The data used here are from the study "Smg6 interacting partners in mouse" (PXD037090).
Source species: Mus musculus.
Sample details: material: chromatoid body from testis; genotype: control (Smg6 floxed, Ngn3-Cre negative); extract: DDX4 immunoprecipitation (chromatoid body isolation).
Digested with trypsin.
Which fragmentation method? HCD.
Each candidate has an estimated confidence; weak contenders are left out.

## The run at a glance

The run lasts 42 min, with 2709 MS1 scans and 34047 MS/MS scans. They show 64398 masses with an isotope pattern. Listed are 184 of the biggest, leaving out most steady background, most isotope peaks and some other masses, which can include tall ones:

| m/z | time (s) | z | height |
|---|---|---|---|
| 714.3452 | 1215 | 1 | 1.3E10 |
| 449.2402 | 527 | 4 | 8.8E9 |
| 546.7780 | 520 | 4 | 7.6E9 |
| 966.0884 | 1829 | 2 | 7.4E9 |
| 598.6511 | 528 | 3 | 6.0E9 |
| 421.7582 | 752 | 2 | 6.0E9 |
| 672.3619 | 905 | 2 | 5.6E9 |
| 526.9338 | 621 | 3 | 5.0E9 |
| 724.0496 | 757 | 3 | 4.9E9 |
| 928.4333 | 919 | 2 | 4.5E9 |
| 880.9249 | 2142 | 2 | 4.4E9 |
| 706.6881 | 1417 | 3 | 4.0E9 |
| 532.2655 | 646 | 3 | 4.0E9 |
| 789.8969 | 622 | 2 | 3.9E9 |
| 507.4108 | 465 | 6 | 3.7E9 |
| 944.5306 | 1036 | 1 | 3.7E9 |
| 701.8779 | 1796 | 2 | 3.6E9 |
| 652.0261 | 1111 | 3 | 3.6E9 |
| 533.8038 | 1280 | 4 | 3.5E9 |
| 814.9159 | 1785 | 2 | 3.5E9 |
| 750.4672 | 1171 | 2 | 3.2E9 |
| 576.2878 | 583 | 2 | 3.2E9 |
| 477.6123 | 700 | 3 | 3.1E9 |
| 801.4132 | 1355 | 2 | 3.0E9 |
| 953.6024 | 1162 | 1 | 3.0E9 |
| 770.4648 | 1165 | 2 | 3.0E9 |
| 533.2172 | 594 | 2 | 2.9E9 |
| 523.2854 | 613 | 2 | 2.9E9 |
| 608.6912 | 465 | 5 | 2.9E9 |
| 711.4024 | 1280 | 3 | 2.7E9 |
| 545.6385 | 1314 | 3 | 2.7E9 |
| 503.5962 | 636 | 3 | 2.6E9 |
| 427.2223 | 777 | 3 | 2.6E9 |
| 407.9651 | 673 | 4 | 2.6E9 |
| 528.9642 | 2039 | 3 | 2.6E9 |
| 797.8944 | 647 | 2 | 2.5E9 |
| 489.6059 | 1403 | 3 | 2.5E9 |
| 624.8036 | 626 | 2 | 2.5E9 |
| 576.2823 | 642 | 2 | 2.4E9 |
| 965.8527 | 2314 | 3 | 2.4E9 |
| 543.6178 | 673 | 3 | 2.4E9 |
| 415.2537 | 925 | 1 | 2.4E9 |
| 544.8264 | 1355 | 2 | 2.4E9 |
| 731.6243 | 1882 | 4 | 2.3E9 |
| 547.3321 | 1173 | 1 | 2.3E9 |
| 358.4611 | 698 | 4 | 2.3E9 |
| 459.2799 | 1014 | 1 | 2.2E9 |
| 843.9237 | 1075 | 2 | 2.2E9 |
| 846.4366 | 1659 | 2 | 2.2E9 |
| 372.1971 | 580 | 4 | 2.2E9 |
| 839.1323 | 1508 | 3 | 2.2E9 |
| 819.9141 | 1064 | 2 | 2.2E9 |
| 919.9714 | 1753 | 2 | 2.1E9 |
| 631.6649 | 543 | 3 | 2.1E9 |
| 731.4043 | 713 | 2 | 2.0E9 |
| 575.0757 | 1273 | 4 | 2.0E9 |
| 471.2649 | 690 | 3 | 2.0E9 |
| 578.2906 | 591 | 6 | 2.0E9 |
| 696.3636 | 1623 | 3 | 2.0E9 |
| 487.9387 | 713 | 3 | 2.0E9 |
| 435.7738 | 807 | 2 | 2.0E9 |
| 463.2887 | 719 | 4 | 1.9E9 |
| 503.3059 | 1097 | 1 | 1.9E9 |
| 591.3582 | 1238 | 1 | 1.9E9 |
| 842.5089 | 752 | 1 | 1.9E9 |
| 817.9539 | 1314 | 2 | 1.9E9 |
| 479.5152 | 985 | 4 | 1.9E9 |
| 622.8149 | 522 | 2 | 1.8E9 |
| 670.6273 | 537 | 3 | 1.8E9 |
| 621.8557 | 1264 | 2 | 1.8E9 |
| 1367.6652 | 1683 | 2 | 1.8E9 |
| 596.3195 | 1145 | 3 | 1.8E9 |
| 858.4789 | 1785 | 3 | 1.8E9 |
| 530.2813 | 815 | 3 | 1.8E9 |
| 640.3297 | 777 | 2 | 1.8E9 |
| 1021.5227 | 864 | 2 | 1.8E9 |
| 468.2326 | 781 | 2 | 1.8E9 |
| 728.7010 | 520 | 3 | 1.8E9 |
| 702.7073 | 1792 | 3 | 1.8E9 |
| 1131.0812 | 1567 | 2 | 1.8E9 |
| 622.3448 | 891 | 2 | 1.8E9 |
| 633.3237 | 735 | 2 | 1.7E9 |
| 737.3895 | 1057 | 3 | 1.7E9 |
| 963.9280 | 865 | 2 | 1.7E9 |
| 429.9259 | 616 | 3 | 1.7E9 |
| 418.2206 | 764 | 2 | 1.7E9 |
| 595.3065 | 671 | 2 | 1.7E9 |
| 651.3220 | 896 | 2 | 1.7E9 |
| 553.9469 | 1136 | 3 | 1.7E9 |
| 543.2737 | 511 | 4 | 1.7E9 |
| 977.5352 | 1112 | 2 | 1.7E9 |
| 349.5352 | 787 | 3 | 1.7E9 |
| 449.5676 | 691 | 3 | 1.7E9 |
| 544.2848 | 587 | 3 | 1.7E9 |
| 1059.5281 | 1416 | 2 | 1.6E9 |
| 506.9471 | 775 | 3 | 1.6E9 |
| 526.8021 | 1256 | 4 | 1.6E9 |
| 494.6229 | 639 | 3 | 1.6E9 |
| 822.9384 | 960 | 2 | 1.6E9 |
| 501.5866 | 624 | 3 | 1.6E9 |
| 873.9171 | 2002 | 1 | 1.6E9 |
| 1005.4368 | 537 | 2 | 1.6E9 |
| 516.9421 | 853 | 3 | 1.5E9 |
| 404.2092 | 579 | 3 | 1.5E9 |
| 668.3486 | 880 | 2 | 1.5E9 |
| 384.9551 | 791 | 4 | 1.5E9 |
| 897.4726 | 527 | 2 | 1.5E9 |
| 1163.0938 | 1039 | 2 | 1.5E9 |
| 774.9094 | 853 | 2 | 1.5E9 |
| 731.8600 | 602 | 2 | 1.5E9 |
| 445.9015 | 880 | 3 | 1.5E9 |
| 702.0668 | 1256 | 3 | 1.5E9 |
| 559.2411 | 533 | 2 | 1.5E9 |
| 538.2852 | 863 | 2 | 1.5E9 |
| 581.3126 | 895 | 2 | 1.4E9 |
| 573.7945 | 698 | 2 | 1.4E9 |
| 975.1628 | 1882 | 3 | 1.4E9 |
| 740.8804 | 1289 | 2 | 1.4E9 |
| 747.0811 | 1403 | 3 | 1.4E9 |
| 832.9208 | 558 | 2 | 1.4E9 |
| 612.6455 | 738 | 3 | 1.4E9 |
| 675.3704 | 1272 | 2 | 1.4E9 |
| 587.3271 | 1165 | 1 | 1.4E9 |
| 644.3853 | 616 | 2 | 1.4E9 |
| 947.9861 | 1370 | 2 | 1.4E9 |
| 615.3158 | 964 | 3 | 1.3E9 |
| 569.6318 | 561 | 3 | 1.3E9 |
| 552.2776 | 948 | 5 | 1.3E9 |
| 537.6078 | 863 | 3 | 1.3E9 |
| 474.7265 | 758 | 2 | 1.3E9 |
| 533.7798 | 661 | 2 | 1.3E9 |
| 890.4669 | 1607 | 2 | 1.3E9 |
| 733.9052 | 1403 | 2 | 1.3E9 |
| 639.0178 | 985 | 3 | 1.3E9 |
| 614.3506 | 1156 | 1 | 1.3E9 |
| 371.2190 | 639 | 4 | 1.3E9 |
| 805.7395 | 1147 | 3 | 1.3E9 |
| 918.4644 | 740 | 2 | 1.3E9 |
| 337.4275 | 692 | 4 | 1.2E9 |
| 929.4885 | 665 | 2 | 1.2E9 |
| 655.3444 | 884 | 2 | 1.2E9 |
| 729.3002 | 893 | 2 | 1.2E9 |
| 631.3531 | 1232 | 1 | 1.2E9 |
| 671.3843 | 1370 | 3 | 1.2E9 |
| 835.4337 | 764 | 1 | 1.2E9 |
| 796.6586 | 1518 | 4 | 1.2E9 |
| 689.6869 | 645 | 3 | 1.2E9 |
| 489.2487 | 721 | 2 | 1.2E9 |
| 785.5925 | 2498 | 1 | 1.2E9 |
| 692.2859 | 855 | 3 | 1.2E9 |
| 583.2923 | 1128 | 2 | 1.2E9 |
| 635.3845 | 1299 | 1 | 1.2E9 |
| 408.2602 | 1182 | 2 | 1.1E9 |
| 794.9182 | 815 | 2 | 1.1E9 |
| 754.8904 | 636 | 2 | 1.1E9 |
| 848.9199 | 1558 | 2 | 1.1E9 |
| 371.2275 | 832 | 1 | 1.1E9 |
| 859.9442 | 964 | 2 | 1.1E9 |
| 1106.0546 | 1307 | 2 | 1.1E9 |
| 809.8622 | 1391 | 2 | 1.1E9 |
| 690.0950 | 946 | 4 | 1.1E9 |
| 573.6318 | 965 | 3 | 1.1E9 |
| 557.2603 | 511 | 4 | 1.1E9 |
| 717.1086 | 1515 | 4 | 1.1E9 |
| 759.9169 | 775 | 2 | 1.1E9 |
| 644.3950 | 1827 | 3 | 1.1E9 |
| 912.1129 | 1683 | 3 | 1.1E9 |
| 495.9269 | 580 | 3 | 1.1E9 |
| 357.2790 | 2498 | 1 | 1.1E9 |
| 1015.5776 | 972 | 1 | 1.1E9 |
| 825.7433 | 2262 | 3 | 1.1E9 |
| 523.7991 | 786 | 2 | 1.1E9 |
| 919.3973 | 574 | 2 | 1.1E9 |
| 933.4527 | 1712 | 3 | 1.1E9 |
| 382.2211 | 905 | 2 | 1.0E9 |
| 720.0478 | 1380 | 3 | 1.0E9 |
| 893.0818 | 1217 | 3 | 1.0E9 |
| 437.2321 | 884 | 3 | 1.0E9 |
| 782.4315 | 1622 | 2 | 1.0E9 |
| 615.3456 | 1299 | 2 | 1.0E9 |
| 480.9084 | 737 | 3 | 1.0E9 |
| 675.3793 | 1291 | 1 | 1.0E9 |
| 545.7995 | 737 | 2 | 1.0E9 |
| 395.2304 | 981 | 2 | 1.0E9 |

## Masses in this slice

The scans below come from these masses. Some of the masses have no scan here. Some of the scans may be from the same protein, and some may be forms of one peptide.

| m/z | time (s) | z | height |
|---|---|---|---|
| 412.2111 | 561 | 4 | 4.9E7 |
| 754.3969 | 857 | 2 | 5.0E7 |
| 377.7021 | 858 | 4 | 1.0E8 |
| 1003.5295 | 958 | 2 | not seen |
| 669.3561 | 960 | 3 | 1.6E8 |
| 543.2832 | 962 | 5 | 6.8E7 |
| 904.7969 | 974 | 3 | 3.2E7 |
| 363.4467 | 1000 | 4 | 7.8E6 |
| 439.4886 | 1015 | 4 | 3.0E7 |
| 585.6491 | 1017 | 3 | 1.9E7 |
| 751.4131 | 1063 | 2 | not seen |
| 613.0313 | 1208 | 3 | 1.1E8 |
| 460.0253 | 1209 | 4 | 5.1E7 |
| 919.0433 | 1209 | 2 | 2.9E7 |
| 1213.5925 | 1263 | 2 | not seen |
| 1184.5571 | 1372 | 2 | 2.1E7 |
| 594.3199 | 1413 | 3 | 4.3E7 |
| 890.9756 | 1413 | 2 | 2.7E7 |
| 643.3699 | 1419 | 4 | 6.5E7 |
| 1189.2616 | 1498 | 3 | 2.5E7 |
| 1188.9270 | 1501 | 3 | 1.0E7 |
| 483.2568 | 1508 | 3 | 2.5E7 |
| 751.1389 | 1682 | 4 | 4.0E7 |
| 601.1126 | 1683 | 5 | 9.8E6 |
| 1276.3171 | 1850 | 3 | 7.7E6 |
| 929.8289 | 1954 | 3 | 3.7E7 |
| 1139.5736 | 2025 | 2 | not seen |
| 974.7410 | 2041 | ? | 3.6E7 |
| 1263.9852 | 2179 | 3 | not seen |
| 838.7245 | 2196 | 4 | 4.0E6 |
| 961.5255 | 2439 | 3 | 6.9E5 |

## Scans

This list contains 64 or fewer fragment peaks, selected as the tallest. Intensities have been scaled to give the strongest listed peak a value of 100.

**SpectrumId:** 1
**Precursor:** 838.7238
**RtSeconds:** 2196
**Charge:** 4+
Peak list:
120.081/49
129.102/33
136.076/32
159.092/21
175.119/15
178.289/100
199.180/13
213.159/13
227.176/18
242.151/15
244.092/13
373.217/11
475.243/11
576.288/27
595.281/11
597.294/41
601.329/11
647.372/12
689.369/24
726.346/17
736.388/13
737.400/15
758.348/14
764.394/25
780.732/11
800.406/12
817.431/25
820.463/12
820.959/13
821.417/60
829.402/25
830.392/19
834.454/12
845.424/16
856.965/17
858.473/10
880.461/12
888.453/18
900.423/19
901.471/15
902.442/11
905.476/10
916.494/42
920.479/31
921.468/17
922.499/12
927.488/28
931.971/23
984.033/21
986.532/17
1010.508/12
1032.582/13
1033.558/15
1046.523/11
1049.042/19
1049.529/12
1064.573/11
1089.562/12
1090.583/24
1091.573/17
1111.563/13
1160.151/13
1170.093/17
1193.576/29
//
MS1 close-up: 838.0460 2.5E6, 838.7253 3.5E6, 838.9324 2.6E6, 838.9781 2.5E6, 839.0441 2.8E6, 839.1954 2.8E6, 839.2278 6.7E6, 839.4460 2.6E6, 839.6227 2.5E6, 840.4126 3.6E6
Possible identities: {"VNKKEVVEAVTIVETPPMVVVGIVGYVETPR": 0.90}
Protein: Large ribosomal subunit protein uL3 (Rpl3, P27659)
Explained peaks:
imm. Y	136.076
y1	175.119
y3	373.217
y5	601.329
b12-NH3++	647.372
y6	764.394
b15++	820.463
b15++ isotope	820.959
y7	821.417
precursor-NH3++++	834.454
y16++	856.965
y8	920.479
b19++	1032.582
y9	1033.558
y10	1090.583
b22++	1160.151

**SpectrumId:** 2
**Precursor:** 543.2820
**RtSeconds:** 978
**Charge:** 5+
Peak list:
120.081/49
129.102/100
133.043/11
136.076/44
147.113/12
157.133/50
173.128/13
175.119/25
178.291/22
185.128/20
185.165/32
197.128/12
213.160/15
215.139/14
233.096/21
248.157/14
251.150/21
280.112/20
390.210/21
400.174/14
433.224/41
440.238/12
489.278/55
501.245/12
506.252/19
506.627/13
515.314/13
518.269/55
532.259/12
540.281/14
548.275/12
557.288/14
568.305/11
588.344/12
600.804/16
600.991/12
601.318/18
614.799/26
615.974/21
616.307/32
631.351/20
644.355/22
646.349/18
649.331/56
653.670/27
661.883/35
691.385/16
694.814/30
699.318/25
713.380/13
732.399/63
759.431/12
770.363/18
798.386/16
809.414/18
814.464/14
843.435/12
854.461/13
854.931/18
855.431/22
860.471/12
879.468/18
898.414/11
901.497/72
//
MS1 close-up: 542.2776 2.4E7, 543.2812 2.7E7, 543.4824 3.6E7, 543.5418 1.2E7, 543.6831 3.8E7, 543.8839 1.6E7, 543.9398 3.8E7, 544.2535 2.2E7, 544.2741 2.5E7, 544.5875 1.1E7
Possible identities: {"MEKGEHSIVYLKPSYAFGSVGKER": 0.99}
Protein: Peptidyl-prolyl cis-trans isomerase FKBP4 (Fkbp4, P30416)
Explained peaks:
imm. F	120.081
imm. Y	136.076
y1	175.119
a2	233.096
b7++	400.174
y12+++	433.224
y8++	440.238
y4	489.278
b9++	506.252
y10++	557.288
y5	588.344
y11++	600.804
y16+++	600.991
y12++	649.331
y13++	713.380
y7	732.399
y8	879.468
Another precursor seems to contribute: KYEMFAQTLQQSR/3 at m/z 543.94, with y3 390.210, y4 518.269, y5 631.351, b5 699.318, b7 898.414

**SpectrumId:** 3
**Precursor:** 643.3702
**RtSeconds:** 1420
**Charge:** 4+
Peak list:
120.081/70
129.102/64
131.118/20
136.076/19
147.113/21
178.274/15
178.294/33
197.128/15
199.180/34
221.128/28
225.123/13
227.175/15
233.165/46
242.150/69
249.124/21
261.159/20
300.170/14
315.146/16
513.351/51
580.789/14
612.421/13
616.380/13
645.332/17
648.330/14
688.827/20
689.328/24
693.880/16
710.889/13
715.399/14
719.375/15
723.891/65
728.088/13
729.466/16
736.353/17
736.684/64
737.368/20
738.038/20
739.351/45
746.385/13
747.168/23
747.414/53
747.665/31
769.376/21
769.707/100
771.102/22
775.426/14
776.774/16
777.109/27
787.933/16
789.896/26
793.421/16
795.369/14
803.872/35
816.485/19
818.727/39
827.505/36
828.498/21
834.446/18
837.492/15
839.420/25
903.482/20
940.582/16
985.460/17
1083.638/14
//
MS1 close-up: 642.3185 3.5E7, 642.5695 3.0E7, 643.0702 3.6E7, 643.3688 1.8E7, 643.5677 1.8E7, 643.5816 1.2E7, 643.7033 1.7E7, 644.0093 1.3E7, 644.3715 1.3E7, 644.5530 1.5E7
Possible identities: {"LQEQLNAVHQQLQVLSQVPLRK via the M+1 peak": 0.90}
Protein: Bromodomain testis-specific protein (Brdt, Q91Y44)
Explained peaks:
y1-H2O	129.102
y1	147.113
b2-NH3	225.123
b2	242.150
y4	513.351
y5	612.421
b11++	645.332
y20+++	776.774
y20+++ isotope	777.109
y7	827.505
y14-H2O++	828.498
y14++	837.492
y8	940.582

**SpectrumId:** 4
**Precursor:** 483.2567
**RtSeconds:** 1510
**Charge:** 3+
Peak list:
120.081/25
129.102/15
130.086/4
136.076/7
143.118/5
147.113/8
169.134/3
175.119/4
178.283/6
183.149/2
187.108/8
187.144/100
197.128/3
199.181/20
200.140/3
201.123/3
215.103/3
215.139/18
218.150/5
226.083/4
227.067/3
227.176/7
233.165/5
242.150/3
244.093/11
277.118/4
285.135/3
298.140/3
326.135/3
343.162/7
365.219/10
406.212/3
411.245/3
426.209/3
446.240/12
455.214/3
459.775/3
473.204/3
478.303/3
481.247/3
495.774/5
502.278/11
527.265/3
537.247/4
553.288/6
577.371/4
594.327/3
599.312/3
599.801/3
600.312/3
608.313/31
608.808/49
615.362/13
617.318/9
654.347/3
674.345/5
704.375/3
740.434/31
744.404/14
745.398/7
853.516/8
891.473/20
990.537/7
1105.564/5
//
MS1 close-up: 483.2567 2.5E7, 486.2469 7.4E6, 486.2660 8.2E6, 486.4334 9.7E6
Possible identities: {"TLQDVFELHFAK": 0.99}
Protein: Bromodomain testis-specific protein (Brdt, Q91Y44)
Explained peaks:
imm. F	120.081
y1-H2O	129.102
y1-NH3	130.086
y1	147.113
int. DV-CO	187.108
a2	187.144
b2-H2O	197.128
y2-H2O	200.140
y2-NH3	201.123
int. DV	215.103
b2	215.139
y2	218.150
int. LQ	242.150
int. QD	244.093
int. FE	277.118
int. HF	285.135
int. QDV	343.162
y3	365.219
y7++	446.240
y8++	495.774
y4	502.278
int. FELH	527.265
y9++	553.288
y10-H2O++	608.313
y10-NH3++	608.808
y5	615.362
y10++	617.318
y6	744.404
y7	891.473
y8	990.537
y9	1105.564

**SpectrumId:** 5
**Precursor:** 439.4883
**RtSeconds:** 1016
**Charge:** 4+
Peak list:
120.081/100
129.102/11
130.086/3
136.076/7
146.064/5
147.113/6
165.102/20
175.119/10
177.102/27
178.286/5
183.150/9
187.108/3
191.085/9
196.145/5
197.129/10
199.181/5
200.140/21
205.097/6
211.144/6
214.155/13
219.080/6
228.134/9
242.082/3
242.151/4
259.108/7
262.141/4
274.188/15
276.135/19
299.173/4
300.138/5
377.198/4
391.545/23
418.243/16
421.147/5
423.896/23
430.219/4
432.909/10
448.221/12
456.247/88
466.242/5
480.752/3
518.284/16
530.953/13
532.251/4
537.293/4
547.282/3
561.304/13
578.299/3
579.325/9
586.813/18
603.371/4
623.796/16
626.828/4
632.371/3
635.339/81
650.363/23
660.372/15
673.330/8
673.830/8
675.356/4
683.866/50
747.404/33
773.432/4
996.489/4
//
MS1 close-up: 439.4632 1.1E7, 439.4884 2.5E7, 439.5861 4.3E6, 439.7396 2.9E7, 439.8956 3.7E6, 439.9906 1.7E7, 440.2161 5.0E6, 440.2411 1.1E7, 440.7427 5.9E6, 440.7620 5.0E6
Possible identities: {"FQIPPHAELRYEVR": 0.99}
Protein: Peptidyl-prolyl cis-trans isomerase FKBP4 (Fkbp4, P30416)
Explained peaks:
imm. F	120.081
imm. Y	136.076
y1	175.119
int. IP-CO	183.150
int. IP	211.144
int. QI-CO	214.155
int. QI	242.151
b2-NH3	259.108
y2	274.188
b2	276.135
y9+++	391.545
y6++	418.243
y10+++	423.896
y11+++	456.247
y8++	518.284
int. PPHAE	532.251
y9-NH3++	578.299
y9++	586.813
y10-NH3++	626.828
y10++	635.339
y11-NH3++	675.356
y11++	683.866

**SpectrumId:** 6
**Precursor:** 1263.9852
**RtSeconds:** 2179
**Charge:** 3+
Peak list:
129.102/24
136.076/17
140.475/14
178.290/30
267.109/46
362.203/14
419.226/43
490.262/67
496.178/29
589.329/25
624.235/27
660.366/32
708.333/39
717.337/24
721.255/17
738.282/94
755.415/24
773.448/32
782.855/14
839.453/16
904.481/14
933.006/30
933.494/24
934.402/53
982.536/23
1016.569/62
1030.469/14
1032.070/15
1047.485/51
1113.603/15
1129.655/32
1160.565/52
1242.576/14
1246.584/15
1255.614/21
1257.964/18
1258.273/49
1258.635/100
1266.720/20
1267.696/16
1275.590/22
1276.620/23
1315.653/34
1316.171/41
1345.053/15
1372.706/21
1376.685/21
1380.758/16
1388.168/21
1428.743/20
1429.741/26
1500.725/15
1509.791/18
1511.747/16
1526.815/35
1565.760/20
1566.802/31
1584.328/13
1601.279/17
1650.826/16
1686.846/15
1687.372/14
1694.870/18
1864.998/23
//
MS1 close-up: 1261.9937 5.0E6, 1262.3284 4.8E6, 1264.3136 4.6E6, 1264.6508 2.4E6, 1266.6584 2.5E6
Possible identities: {"HENDQNPVLIDTGMYVVGIQWNHIGSVLAVAGSQK": 0.90}
Protein: WD repeat-containing protein 35 (Wdr35, Q8BND3)
Explained peaks:
y1-H2O	129.102
imm. Y	136.076
b2	267.109
y3	362.203
y4	419.226
y5	490.262
b4	496.178
y6	589.329
b5	624.235
y7	660.366
b13-H2O++	708.333
b13++	717.337
b6-NH3	721.255
b6	738.282
y8	773.448
b14++	782.855
y17++	904.481
y18++	933.006
b8	934.402
y19++	982.536
y11	1016.569
b9-NH3	1030.469
y20++	1032.070
b9	1047.485
y21++	1113.603
y12	1129.655
b10	1160.565
precursor-H2O+++	1257.964
y13	1266.720
b11	1275.590
y25++	1315.653
y14	1380.758
y27++	1428.743
b27-NH3++	1500.725
y29++	1526.815
b28++	1565.760
b29++	1601.279
b30++	1650.826
y18	1864.998

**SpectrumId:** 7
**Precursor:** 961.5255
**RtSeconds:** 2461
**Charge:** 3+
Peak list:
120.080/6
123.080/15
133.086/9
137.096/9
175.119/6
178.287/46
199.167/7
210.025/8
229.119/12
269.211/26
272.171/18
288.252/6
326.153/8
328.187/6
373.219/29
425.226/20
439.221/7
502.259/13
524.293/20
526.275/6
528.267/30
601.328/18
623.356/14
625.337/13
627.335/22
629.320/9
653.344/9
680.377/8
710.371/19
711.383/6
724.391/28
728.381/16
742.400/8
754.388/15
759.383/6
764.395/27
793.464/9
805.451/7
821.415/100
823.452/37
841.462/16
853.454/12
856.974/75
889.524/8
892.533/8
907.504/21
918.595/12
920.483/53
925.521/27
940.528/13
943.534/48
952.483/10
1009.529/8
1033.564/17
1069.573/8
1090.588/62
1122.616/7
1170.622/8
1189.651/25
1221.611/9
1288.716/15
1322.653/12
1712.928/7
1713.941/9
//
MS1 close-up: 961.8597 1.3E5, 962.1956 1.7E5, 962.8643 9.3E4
Relative to scan 1, the neutral mass is about 469.31 Da lighter. The peaks in common include that scan's y3, y5, y6, y7, y8, y9, y10 and y16++.
Possible identities: {"EVVEAVTIVETPPMVVVGIVGYVETPR": 0.99}
Protein: Large ribosomal subunit protein uL3 (Rpl3, P27659)
Explained peaks:
y1	175.119
b2	229.119
y2	272.171
int. PPM	326.153
b3	328.187
y3	373.219
b4-H2O	439.221
y4	502.259
int. PPMVV	524.293
b5	528.267
y5	601.328
int. PPMVVV	623.356
b6	627.335
b7-H2O	710.371
b7	728.381
y6	764.395
y7	821.415
b8-H2O	823.452
b8	841.462
y16++	856.974
y17++	907.504
y8	920.483
b9	940.528
y9	1033.564
b10	1069.573
y10	1090.588
b11	1170.622
y11	1189.651
y12	1288.716
y16	1712.928
y16 isotope	1713.941

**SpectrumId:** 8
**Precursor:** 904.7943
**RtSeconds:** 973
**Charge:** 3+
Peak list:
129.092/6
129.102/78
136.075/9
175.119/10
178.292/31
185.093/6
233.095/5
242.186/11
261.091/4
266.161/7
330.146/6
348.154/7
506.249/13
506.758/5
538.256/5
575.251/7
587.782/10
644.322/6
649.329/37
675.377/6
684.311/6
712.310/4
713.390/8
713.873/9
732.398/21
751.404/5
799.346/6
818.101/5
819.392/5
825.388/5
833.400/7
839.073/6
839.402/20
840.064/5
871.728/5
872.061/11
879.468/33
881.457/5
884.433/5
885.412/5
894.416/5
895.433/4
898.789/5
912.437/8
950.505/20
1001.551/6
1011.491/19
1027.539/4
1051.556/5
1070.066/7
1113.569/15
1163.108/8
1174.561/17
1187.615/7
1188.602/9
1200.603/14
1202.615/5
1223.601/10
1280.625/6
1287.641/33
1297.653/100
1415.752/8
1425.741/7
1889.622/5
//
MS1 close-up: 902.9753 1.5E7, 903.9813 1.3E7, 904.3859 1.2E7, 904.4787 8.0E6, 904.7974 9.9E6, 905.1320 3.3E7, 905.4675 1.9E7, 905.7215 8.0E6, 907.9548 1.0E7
Same neutral mass as scan 2, at another charge and at about the same time. Recurring here: that scan's b9++, y1, y7, y8 and y12++.
Possible identities: {"MEKGEHSIVYLKPSYAFGSVGKER": 0.99}
Protein: Peptidyl-prolyl cis-trans isomerase FKBP4 (Fkbp4, P30416)
Explained peaks:
imm. Y	136.075
y1	175.119
int. PS	185.093
a2	233.095
int. LK	242.186
b2	261.091
int. PSY-H2O	330.146
int. PSY	348.154
b9++	506.249
b5	575.251
b10++	587.782
b11++	644.322
y12++	649.329
y6	675.377
a6	684.311
b6	712.310
y7	732.398
b7	799.346
y22+++	818.101
y8	879.468
b8-H2O	894.416
precursor-H2O+++	898.789
y9	950.505
b9	1011.491
y10	1113.569
b10	1174.561
y11	1200.603
y12-NH3	1280.625
b11	1287.641
y12	1297.653
b12	1415.752
y13	1425.741

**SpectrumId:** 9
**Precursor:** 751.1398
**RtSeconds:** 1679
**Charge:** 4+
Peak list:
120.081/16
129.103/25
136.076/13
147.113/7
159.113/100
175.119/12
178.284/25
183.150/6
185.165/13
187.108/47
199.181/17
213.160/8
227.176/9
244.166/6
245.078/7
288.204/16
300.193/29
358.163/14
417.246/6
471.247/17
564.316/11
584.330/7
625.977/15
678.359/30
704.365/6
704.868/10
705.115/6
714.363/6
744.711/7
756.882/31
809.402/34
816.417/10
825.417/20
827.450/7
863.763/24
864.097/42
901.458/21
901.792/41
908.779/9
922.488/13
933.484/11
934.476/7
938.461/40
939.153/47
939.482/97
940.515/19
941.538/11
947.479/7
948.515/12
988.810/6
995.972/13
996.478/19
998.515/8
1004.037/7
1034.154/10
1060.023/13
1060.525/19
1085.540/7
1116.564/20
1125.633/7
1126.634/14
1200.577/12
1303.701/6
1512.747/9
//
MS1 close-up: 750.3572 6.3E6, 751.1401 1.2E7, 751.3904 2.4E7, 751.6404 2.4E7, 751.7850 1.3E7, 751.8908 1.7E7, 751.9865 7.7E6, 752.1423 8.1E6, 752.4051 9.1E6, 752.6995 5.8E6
Possible identities: {"SVLLDEILKDPEHPSKDYIMNFEIR": 0.99}
Protein: WD repeat-containing protein 35 (Wdr35, Q8BND3)
Explained peaks:
imm. F	120.081
imm. Y	136.076
a2	159.113
y1	175.119
int. VL-CO	185.165
b2	187.108
int. LL-CO	199.181
int. VL	213.160
int. LL	227.176
int. DE	245.078
y2	288.204
b3	300.193
int. LDE	358.163
y3	417.246
int. LLDE	471.247
y4	564.316
y15+++	625.977
y5	678.359
int. PSKDYI	704.365
y18+++	744.711
y12++	756.882
y6	809.402
y13++	825.417
y21+++	863.763
y21+++ isotope	864.097
y22+++	901.458
y22+++ isotope	901.792
y7	922.488
y15++	938.461
y23+++	939.153
y23+++ isotope	939.482
y16++	995.972
y16++ isotope	996.478
y17++	1060.023
y17++ isotope	1060.525
y8	1085.540
y18++	1116.564
b10	1126.634
y9	1200.577
y12	1512.747

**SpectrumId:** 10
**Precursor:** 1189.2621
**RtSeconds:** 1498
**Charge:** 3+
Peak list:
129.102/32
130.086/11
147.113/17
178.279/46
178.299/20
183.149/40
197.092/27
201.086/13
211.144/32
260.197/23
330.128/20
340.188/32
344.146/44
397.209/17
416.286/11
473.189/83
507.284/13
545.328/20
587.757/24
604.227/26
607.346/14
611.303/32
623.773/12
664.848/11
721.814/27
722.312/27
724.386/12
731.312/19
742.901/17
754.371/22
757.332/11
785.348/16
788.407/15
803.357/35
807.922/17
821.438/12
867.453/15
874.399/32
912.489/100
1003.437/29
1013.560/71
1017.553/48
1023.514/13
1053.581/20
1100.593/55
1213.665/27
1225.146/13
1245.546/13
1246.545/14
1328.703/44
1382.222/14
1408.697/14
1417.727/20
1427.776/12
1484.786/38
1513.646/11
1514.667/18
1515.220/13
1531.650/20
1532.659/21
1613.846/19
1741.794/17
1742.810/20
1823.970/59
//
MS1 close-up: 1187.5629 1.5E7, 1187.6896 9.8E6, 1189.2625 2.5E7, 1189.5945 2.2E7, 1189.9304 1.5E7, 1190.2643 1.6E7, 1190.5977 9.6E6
Possible identities: unknown

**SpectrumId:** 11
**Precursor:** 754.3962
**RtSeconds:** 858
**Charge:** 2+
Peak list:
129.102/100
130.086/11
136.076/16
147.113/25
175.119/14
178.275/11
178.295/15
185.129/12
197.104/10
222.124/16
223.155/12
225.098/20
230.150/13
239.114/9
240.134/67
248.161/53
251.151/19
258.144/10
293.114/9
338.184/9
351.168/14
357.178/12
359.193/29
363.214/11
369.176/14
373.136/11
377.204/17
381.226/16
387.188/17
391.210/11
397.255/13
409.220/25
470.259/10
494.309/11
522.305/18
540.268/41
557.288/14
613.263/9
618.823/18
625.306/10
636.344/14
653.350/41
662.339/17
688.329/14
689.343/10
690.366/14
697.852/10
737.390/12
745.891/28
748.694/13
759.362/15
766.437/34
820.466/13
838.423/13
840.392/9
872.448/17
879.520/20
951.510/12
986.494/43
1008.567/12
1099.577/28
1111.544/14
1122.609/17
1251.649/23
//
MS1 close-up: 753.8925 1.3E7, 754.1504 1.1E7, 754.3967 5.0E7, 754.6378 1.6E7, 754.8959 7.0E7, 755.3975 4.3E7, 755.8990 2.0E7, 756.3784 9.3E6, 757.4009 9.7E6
Possible identities: {"LASHLNLAMC[Carbamidomethyl]HLK": 0.99}
Protein: Peptidyl-prolyl cis-trans isomerase FKBP4 (Fkbp4, P30416)
Explained peaks:
y1-H2O	129.102
y1-NH3	130.086
y1	147.113
b2	185.129
int. SHL	338.184
a4	381.226
b4-H2O	391.210
y3	397.255
b4	409.220
a5	494.309
b5	522.305
y4	557.288
y10++	618.823
b6	636.344
y11++	662.339
y5	688.329
y12-NH3++	689.343
y12++	697.852
precursor-NH3++	745.891
y6	759.362
b8	820.466
y7	872.448
b9	951.510
y8	986.494
y9	1099.577
b10	1111.544
Another precursor seems to contribute: EKENEIILYETK/2 at m/z 754.90, with y2 248.161, b2 258.144, y3 377.204, b3 387.188, y4 540.268, y5 653.350, y6 766.437, y7 879.520, y8 1008.567, y9 1122.609, y10 1251.649

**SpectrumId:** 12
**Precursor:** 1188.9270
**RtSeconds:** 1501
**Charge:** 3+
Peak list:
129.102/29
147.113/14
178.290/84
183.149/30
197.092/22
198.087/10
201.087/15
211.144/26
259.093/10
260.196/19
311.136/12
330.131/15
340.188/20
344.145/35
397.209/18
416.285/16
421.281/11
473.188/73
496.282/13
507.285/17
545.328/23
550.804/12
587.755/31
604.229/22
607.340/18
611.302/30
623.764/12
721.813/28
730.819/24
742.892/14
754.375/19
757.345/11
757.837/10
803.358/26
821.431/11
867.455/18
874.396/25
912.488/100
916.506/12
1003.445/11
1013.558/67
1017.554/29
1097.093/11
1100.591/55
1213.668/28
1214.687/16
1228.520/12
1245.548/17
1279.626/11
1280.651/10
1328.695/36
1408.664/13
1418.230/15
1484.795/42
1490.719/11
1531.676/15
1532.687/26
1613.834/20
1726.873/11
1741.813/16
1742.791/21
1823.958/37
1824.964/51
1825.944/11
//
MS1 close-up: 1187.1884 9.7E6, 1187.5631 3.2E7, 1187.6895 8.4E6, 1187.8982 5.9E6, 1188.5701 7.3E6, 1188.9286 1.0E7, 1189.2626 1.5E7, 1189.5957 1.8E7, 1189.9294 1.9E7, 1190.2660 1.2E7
Possible identities: {"[Acetyl]-TAEEMKAAENGAQSAPLPLEGVDISPKQDEGVLK": 0.99}
Protein: Peptidyl-prolyl cis-trans isomerase FKBP4 (Fkbp4, P30416)
Explained peaks:
y1-H2O	129.102
y1	147.113
int. PL-CO	183.149
b2-H2O	197.092
int. AE	201.087
int. PL	211.144
int. EE	259.093
y2	260.196
int. AEE	330.131
int. PLE	340.188
b3	344.145
int. PLEG	397.209
y4	416.285
int. PLPL	421.281
b4	473.188
y9++	507.285
y5	545.328
y10++	550.804
b11++	587.755
b5	604.229
y11++	607.340
int. PLEGVD	611.302
b14-H2O++	721.813
b14++	730.819
y14++	742.892
b7	803.358
b8	874.396
y17++	912.488
y8	916.506
b9	1003.445
y9	1013.558
y19++	1017.554
y10	1100.591
y11	1213.668
b12-NH3	1228.520
b12	1245.548
y12	1328.695
y14	1484.795
b15	1531.676
b15 isotope	1532.687
y15	1613.834
b17	1741.813
y17	1823.958
y17 isotope	1824.964

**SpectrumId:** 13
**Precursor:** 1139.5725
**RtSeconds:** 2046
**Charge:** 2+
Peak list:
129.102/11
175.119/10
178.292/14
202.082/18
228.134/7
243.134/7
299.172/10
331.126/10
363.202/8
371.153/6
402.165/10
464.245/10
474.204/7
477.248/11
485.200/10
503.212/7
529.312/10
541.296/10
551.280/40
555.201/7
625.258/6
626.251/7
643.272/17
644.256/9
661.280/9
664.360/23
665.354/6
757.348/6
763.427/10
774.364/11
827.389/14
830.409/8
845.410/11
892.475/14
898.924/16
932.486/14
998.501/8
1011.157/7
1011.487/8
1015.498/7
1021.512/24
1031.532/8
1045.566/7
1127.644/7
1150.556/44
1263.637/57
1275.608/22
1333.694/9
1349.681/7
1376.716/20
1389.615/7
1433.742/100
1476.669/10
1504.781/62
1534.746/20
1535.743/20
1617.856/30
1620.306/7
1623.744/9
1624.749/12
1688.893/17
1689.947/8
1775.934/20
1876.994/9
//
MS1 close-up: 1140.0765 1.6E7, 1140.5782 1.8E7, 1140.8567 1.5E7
Possible identities: {"NSEATSALAGLLEEEVLSTTSR": 0.99}
Protein: WD repeat-containing protein 35 (Wdr35, Q8BND3)
Explained peaks:
y1	175.119
b2	202.082
int. LE	243.134
b3	331.126
y3	363.202
b4	402.165
y4	464.245
b5-H2O	485.200
b5	503.212
y5	551.280
b7-H2O	643.272
b7-NH3	644.256
b7	661.280
y6	664.360
b8-NH3	757.348
y7	763.427
b8	774.364
b9-H2O	827.389
b9	845.410
y8	892.475
b11	1015.498
y9	1021.512
y10	1150.556
y11	1263.637
y12	1376.716
y13	1433.742
y14	1504.781
y15	1617.856
y16	1688.893
y17	1775.934
y18	1876.994

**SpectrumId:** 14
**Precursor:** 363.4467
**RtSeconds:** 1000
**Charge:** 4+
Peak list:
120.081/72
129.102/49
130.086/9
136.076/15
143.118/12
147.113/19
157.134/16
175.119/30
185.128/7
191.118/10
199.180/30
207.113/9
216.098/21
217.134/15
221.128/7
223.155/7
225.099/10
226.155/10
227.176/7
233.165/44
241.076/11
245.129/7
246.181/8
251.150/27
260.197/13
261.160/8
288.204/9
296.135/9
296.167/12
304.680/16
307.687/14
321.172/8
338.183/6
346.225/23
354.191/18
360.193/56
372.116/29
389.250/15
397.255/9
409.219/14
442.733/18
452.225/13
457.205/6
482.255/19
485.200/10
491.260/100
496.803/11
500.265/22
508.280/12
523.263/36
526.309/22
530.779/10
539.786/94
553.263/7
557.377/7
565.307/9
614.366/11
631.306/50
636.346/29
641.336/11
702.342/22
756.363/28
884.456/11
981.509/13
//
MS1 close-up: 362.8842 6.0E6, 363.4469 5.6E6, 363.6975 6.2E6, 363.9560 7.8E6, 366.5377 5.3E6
Compared with scan 11, this peptide measures about 57.02 Da lighter. The peaks in common include that scan's b2, b4, b6, y1 and y3. Moved by the same mass: that scan's y4 to 500.265, y5 to 631.306, y6 to 702.342.
Possible identities: {"LASHLNLAMCHLK": 0.99}
Protein: Peptidyl-prolyl cis-trans isomerase FKBP4 (Fkbp4, P30416)
Explained peaks:
y1-H2O	129.102
y1-NH3	130.086
y1	147.113
a2	157.134
b2	185.128
y2	260.197
y3	397.255
b4	409.219
y4-H2O	482.255
y4	500.265
y5	631.306
b6	636.346
y6	702.342

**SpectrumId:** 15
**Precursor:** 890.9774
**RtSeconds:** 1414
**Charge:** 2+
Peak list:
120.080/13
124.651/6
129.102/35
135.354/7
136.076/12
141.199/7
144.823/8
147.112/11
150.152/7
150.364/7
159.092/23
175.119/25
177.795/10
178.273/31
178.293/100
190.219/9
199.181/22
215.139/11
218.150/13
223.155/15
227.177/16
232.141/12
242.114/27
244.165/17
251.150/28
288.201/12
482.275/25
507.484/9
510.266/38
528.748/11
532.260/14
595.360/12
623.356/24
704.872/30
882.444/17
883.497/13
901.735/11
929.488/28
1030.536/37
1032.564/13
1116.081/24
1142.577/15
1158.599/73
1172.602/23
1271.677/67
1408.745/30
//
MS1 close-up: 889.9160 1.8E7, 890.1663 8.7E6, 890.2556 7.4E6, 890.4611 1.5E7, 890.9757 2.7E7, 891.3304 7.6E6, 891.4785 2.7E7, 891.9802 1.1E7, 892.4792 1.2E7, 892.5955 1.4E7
Possible identities: {"ASTLHLQTGNLLNWGR": 0.99}
Protein: Glutamate--cysteine ligase regulatory subunit (Gclm, O09172)
Explained peaks:
imm. W	159.092
y1	175.119
int. LL-CO	199.181
int. TL	215.139
int. LH-CO	223.155
int. LL	227.177
y2	232.141
b3-H2O	242.114
int. LH	251.150
b5	510.266
y4	532.260
b6	623.356
y12++	704.872
y8	929.488
y9	1030.536
y10	1158.599
y11	1271.677
y12	1408.745

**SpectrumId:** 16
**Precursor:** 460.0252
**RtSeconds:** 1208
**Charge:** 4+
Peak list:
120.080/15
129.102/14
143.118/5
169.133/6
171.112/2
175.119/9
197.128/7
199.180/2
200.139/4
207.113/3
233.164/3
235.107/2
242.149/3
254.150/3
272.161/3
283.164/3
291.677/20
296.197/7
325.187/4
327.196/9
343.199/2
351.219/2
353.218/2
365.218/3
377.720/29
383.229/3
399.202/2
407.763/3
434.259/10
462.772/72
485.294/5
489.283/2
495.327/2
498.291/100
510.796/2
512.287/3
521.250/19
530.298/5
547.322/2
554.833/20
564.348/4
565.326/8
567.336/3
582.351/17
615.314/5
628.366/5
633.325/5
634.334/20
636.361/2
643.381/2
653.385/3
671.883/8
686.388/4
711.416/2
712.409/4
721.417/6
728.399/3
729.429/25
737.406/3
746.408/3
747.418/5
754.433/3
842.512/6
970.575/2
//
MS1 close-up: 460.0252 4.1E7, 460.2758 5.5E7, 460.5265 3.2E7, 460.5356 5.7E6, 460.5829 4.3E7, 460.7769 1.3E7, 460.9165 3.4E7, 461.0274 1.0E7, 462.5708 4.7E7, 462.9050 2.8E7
Possible identities: {"AKPVVSFIAGITAPPGRR": 0.99}
Protein: Succinate--CoA ligase [ADP/GDP-forming] subunit alpha, mitochondrial (Suclg1, Q9WUM5)
Explained peaks:
imm. F	120.080
int. GI-CO	143.118
int. PV-CO	169.133
int. GI	171.112
y1	175.119
int. PV	197.128
b2	200.139
int. SF-CO	207.113
int. SF	235.107
int. IAG	242.149
int. GIT-H2O	254.150
int. GIT	272.161
y5-NH3++	283.164
y5++	291.677
int. PVV	296.197
y6++	327.196
int. AGIT	343.199
b7++	365.218
y7++	377.720
int. PVVS	383.229
y8++	434.259
y9++	462.772
y4	485.294
y10-H2O++	489.283
b5	495.327
y10++	498.291
int. PVVSF	530.298
y11++	554.833
b6-H2O	564.348
y6-NH3	636.361
int. PVVSFI	643.381
y6	653.385
y13++	671.883
b7-H2O	711.416
b7-NH3	712.409
y14++	721.417
b7	729.429
y7-NH3	737.406
y7	754.433
b8	842.512
b10	970.575

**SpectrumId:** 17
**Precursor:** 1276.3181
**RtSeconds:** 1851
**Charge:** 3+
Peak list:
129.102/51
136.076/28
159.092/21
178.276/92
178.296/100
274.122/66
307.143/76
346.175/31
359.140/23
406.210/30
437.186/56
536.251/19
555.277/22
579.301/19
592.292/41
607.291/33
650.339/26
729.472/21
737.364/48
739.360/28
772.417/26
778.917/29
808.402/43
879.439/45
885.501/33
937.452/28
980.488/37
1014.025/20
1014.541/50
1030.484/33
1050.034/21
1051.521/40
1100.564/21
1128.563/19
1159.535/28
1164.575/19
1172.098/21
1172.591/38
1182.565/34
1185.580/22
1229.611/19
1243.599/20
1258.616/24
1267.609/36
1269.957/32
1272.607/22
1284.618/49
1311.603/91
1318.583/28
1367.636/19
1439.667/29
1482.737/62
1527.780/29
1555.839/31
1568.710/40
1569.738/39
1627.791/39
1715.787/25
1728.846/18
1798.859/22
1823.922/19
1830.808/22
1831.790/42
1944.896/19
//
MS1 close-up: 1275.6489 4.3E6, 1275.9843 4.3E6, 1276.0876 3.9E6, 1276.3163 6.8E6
Possible identities: {"KSELNSLLEGGEGKLPTC[Carbamidomethyl]IATGSPIIEYQFWVC[Carbamidomethyl]K via the M+2 peak": 0.90}
Protein: WD repeat-containing protein 35 (Wdr35, Q8BND3)
Explained peaks:
y1-H2O	129.102
imm. Y	136.076
imm. W	159.092
y2	307.143
int. PTC[Carbamidomethyl]	359.140
y3	406.210
b5-NH3	555.277
y4	592.292
y5	739.360
b7	772.417
b8	885.501
b19++	1014.025
b9	1014.541
y7	1030.484
b22++	1128.563
y8	1159.535
b23++	1172.098
b23++ isotope	1172.591
precursor-NH3+++	1269.957
y9	1272.607
y11	1482.737
b15	1555.839
y15	1798.859

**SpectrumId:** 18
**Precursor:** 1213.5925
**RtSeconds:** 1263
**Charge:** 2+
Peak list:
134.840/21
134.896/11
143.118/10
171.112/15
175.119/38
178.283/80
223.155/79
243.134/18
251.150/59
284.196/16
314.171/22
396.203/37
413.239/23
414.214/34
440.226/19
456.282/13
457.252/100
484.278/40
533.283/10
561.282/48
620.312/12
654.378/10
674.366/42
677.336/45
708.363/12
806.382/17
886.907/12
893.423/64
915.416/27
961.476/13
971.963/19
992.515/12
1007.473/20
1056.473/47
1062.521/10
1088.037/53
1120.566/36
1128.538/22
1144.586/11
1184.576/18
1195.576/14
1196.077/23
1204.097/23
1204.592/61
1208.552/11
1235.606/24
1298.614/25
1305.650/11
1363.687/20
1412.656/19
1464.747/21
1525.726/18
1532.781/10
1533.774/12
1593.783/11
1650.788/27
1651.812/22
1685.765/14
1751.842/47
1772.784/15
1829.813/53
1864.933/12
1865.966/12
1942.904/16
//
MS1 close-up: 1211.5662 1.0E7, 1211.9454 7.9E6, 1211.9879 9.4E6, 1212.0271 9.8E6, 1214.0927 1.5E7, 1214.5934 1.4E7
Possible identities: {"AVLEALGSC[Carbamidomethyl]LNNKYSEGYPGQR": 0.99}
Protein: Serine hydroxymethyltransferase, cytosolic (Shmt1, P50431)
Explained peaks:
a2	143.118
b2	171.112
y1	175.119
int. LE	243.134
b3	284.196
int. LEA	314.171
b4	413.239
y4-NH3	440.226
a5	456.282
y4	457.252
b5	484.278
y5	620.312
b7	654.378
y6	677.336
y7	806.382
y15++	886.907
y8	893.423
y16++	915.416
y17++	971.963
y18++	1007.473
y9	1056.473
b20++	1062.521
y20++	1128.538
y10	1184.576
precursor-H2O++	1204.592
y11	1298.614
y12	1412.656
y13	1525.726
b14	1533.774
y14	1685.765
y15	1772.784
y16	1829.813
y17	1942.904
Another precursor seems to contribute: HIYFITGETKDQVANSAFVER/2 at m/z 1213.11, with b2 251.150, b3 414.214, b4 561.282, b5 674.366, y6 708.363, b8 961.476, y9 992.515, y10 1120.566, y11 1235.606, b11 1305.650, y12 1363.687, y13 1464.747, b13 1532.781, y14 1593.783, y17 1864.933

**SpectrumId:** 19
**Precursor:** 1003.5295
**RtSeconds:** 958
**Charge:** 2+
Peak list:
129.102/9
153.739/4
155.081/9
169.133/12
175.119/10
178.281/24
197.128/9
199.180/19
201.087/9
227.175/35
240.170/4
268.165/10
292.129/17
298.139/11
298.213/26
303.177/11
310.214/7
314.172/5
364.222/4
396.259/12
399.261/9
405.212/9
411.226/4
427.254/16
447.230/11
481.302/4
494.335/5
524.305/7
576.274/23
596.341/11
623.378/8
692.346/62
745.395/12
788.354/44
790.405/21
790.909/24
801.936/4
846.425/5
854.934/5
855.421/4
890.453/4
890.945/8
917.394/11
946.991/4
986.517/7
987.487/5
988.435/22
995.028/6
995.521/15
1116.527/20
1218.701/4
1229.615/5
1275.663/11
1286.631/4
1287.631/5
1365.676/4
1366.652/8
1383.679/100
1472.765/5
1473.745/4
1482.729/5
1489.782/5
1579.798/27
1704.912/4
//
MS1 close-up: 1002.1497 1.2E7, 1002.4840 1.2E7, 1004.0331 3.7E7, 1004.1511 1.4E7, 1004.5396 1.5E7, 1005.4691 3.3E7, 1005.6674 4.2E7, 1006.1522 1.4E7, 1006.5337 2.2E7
Possible identities: {"LLAEPVPGIKAEPDESNAR": 0.99}
Protein: Ubiquitin-conjugating enzyme E2 N (Ube2n, P61089)
Explained peaks:
int. PG	155.081
int. PV-CO	169.133
y1	175.119
int. PV	197.128
a2	199.180
int. AE	201.087
b2	227.175
int. PGI	268.165
int. AEP	298.139
b3	298.213
int. LAE	314.172
int. PGIK	396.259
a4	399.261
int. LAEP	411.226
b4	427.254
y4	447.230
b5	524.305
y5	576.274
int. PGIKAE	596.341
b6	623.378
y13++	692.346
y7	788.354
y15++	790.405
y15++ isotope	790.909
y16-NH3++	846.425
y16++	854.934
y17++	890.453
y8	917.394
y18++	946.991
y9	988.435
precursor-NH3++	995.028
precursor-NH3++ isotope	995.521
y10	1116.527
b12	1218.701
y11	1229.615
y12	1286.631
y12 isotope	1287.631
y13-H2O	1365.676
y13-NH3	1366.652
y13	1383.679
y15	1579.798

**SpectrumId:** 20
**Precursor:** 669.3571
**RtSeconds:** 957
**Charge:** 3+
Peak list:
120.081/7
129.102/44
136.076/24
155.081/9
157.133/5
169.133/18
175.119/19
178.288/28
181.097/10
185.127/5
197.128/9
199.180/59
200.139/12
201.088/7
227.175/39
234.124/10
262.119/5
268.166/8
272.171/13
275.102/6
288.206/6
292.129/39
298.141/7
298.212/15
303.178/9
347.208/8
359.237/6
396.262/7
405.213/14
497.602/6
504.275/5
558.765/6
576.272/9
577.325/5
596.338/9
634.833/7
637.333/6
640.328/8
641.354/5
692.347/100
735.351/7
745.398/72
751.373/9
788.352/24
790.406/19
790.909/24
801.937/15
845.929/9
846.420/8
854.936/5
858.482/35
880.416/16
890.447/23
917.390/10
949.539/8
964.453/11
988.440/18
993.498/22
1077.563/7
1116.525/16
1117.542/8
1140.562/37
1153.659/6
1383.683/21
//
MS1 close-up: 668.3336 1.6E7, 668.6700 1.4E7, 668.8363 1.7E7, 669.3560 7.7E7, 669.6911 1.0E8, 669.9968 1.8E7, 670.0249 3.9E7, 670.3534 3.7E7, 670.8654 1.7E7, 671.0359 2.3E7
The same neutral mass as scan 19, at another charge and at about the same time. The peaks in common include that scan's y7, y8, y9, y10, y13, y13++, y15++ and y17++.
Possible identities: {"LLAEPVPGIKAEPDESNAR": 0.99}
Protein: Ubiquitin-conjugating enzyme E2 N (Ube2n, P61089)
Explained peaks:
y1	175.119
a2	199.180
b2	227.175
int. PGI	268.166
int. AEP	298.141
b3	298.212
int. PGIK	396.262
y10++	558.765
y5	576.272
int. PGIKAE	596.338
y13++	692.347
y7	788.352
y15++	790.406
y15++ isotope	790.909
y16-H2O++	845.929
y16-NH3++	846.420
y17++	890.447
y8	917.390
y9	988.440
y10	1116.525
y13	1383.683

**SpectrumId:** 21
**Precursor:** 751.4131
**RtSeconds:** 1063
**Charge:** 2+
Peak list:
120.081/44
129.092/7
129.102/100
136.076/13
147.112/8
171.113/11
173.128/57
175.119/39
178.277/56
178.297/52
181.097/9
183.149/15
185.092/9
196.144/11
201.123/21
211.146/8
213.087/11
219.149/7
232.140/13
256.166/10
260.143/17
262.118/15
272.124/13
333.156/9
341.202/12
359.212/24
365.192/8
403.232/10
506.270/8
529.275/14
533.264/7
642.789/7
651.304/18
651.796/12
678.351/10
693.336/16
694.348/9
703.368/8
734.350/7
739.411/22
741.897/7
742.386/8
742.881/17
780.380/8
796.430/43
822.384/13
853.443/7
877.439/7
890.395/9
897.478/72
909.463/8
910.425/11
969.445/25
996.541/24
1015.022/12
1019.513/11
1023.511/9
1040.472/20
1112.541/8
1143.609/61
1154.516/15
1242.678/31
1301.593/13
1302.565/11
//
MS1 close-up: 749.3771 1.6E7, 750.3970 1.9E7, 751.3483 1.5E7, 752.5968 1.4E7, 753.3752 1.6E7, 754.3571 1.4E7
Possible identities: {"MKVFVTGPLPAEGR": 0.99}
Protein: Glyoxylate reductase/hydroxypyruvate reductase (Grhpr, Q91Z53)
Explained peaks:
imm. F	120.081
y1	175.119
y2	232.140
b2	260.143
b3-H2O	341.202
b3	359.212
b4	506.270
y5	529.275
y7	739.411
y8	796.430
y9	897.478
y10	996.541
y11	1143.609
y12	1242.678

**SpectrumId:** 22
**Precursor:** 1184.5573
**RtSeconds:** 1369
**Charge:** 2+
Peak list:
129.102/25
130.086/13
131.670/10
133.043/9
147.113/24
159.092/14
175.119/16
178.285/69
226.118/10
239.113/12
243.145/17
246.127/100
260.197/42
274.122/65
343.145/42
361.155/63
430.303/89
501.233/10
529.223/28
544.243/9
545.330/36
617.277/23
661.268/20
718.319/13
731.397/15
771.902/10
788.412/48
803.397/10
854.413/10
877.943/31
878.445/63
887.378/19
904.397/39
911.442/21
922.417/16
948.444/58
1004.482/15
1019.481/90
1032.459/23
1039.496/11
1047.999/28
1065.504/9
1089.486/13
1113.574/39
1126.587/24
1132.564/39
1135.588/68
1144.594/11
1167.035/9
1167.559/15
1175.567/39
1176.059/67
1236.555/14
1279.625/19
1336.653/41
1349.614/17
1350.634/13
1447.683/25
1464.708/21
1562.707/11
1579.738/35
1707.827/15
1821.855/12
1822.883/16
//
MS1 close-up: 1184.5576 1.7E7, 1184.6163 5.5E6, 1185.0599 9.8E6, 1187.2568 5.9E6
Possible identities: {"C[Carbamidomethyl]ISWNKDQGFIAC[Carbamidomethyl]GGEDGLLK": 0.99}
Protein: WD repeat-containing protein 35 (Wdr35, Q8BND3)
Explained peaks:
y1-H2O	129.102
y1-NH3	130.086
a1	133.043
y1	147.113
imm. W	159.092
int. NK	243.145
a2	246.127
y2	260.197
b2	274.122
b3-H2O	343.145
b3	361.155
y4	430.303
y10-H2O++	501.233
b4-H2O	529.223
y5	545.330
b5	661.268
y7	731.397
y8	788.412
y16++	854.413
b7-NH3	887.378
b7	904.397
y17++	911.442
y9	948.444
y18++	1004.482
y10	1019.481
b8	1032.459
y19-NH3++	1039.496
y19++	1047.999
b9	1089.486
y11	1132.564
precursor-H2O++	1175.567
precursor-NH3++	1176.059
b10	1236.555
y12	1279.625
y13	1336.653
b11	1349.614
y14-NH3	1447.683
y14	1464.708
b13-H2O	1562.707
y15	1579.738
y16	1707.827
y17	1821.855

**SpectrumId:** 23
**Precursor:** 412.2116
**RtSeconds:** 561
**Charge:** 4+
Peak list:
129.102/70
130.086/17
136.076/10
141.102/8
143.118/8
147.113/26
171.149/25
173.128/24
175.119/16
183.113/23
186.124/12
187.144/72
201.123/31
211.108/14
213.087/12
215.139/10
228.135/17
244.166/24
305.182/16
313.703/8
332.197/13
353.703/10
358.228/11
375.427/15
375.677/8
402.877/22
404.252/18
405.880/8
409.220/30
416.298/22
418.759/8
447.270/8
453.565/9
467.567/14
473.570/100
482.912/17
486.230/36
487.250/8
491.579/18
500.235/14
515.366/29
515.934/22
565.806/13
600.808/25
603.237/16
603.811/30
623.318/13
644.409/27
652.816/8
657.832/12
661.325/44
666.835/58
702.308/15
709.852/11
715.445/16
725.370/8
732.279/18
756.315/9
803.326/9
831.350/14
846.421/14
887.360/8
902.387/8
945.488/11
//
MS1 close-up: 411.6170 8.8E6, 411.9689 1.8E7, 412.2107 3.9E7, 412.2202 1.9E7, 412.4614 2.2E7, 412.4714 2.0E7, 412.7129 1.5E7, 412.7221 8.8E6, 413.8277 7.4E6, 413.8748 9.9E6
Possible identities: {"INPDEREEMKVSAK": 0.99}
Protein: Glutamate--cysteine ligase regulatory subunit (Gclm, O09172)
Explained peaks:
y1-H2O	129.102
y1-NH3	130.086
y1	147.113
y2-NH3	201.123
b2-NH3	211.108
b2	228.135
y3	305.182
y6++	332.197
y10+++	402.877
y4	404.252
y12+++	473.570
y10++	603.811
y11-NH3++	652.816
y11++	661.325
y12++	709.852
int. PDEREE	756.315
Another precursor seems to contribute: VVDRDSEEAEVIRK/4 at m/z 411.97, with y3 416.298, y4 515.366, y5 644.409, y6 715.445

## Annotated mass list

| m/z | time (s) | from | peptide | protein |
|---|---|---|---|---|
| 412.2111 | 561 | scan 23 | INPDEREEMKVSAK | Gclm |
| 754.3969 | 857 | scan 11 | LASHLNLAMC[Carbamidomethyl]HLK | Fkbp4 |
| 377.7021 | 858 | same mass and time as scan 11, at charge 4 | LASHLNLAMC[Carbamidomethyl]HLK | Fkbp4 |
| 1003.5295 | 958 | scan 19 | LLAEPVPGIKAEPDESNAR | Ube2n |
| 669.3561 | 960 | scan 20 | LLAEPVPGIKAEPDESNAR | Ube2n |
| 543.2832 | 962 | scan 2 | MEKGEHSIVYLKPSYAFGSVGKER | Fkbp4 |
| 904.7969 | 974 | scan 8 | MEKGEHSIVYLKPSYAFGSVGKER | Fkbp4 |
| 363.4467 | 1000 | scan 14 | LASHLNLAMCHLK | Fkbp4 |
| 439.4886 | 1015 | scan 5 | FQIPPHAELRYEVR | Fkbp4 |
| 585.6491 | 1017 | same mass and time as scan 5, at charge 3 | FQIPPHAELRYEVR | Fkbp4 |
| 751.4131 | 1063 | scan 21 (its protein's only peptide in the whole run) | MKVFVTGPLPAEGR | Grhpr (rests on one peptide) |
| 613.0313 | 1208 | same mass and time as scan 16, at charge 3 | AKPVVSFIAGITAPPGRR | Suclg1 |
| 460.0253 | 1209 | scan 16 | AKPVVSFIAGITAPPGRR | Suclg1 |
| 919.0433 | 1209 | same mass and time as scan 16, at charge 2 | AKPVVSFIAGITAPPGRR | Suclg1 |
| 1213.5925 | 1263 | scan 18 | AVLEALGSC[Carbamidomethyl]LNNKYSEGYPGQR | Shmt1 |
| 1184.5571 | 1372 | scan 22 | C[Carbamidomethyl]ISWNKDQGFIAC[Carbamidomethyl]GGEDGLLK | Wdr35 |
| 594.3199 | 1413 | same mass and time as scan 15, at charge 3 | ASTLHLQTGNLLNWGR | Gclm |
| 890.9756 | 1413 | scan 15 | ASTLHLQTGNLLNWGR | Gclm |
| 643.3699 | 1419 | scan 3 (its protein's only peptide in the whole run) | LQEQLNAVHQQLQVLSQVPLRK via the M+1 peak | Brdt (rests on one peptide) |
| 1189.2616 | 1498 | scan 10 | unassigned | - |
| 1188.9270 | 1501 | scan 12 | [Acetyl]-TAEEMKAAENGAQSAPLPLEGVDISPKQDEGVLK | Fkbp4 |
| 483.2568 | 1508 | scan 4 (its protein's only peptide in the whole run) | TLQDVFELHFAK | Brdt (rests on one peptide) |
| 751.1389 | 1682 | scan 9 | SVLLDEILKDPEHPSKDYIMNFEIR | Wdr35 |
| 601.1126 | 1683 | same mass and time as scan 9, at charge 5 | SVLLDEILKDPEHPSKDYIMNFEIR | Wdr35 |
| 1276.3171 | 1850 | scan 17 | KSELNSLLEGGEGKLPTC[Carbamidomethyl]IATGSPIIEYQFWVC[Carbamidomethyl]K via the M+2 peak | Wdr35 |
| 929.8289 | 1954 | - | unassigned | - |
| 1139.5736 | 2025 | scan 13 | NSEATSALAGLLEEEVLSTTSR | Wdr35 |
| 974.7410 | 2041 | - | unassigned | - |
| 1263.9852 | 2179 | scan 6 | HENDQNPVLIDTGMYVVGIQWNHIGSVLAVAGSQK | Wdr35 |
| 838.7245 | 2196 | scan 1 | VNKKEVVEAVTIVETPPMVVVGIVGYVETPR | Rpl3 |
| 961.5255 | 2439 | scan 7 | EVVEAVTIVETPPMVVVGIVGYVETPR | Rpl3 |

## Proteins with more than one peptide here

- Scans 1 and 7: 2 peptides of Large ribosomal subunit protein uL3 (Rpl3, P27659). These scans cover residues 67-97 of its 403 residues.
- Scans 2, 5, 8, 11, 12 and 14: 4 peptides of Peptidyl-prolyl cis-trans isomerase FKBP4 (Fkbp4, P30416). These scans cover residues 2-35, 211-248 and 319-331 of its 458 residues.
- Scans 3 and 4: 2 peptides of Bromodomain testis-specific protein (Brdt, Q91Y44). These scans cover residues 363-374 and 425-446 of its 956 residues.
- Scans 6, 9, 13, 17 and 22: 5 peptides of WD repeat-containing protein 35 (Wdr35, Q8BND3). These scans cover residues 19-39, 241-275, 645-669, 997-1018 and 1123-1156 of its 1181 residues.
- Scans 15 and 23: 2 peptides of Glutamate--cysteine ligase regulatory subunit (Gclm, O09172). These scans cover residues 15-30 and 81-94 of its 274 residues.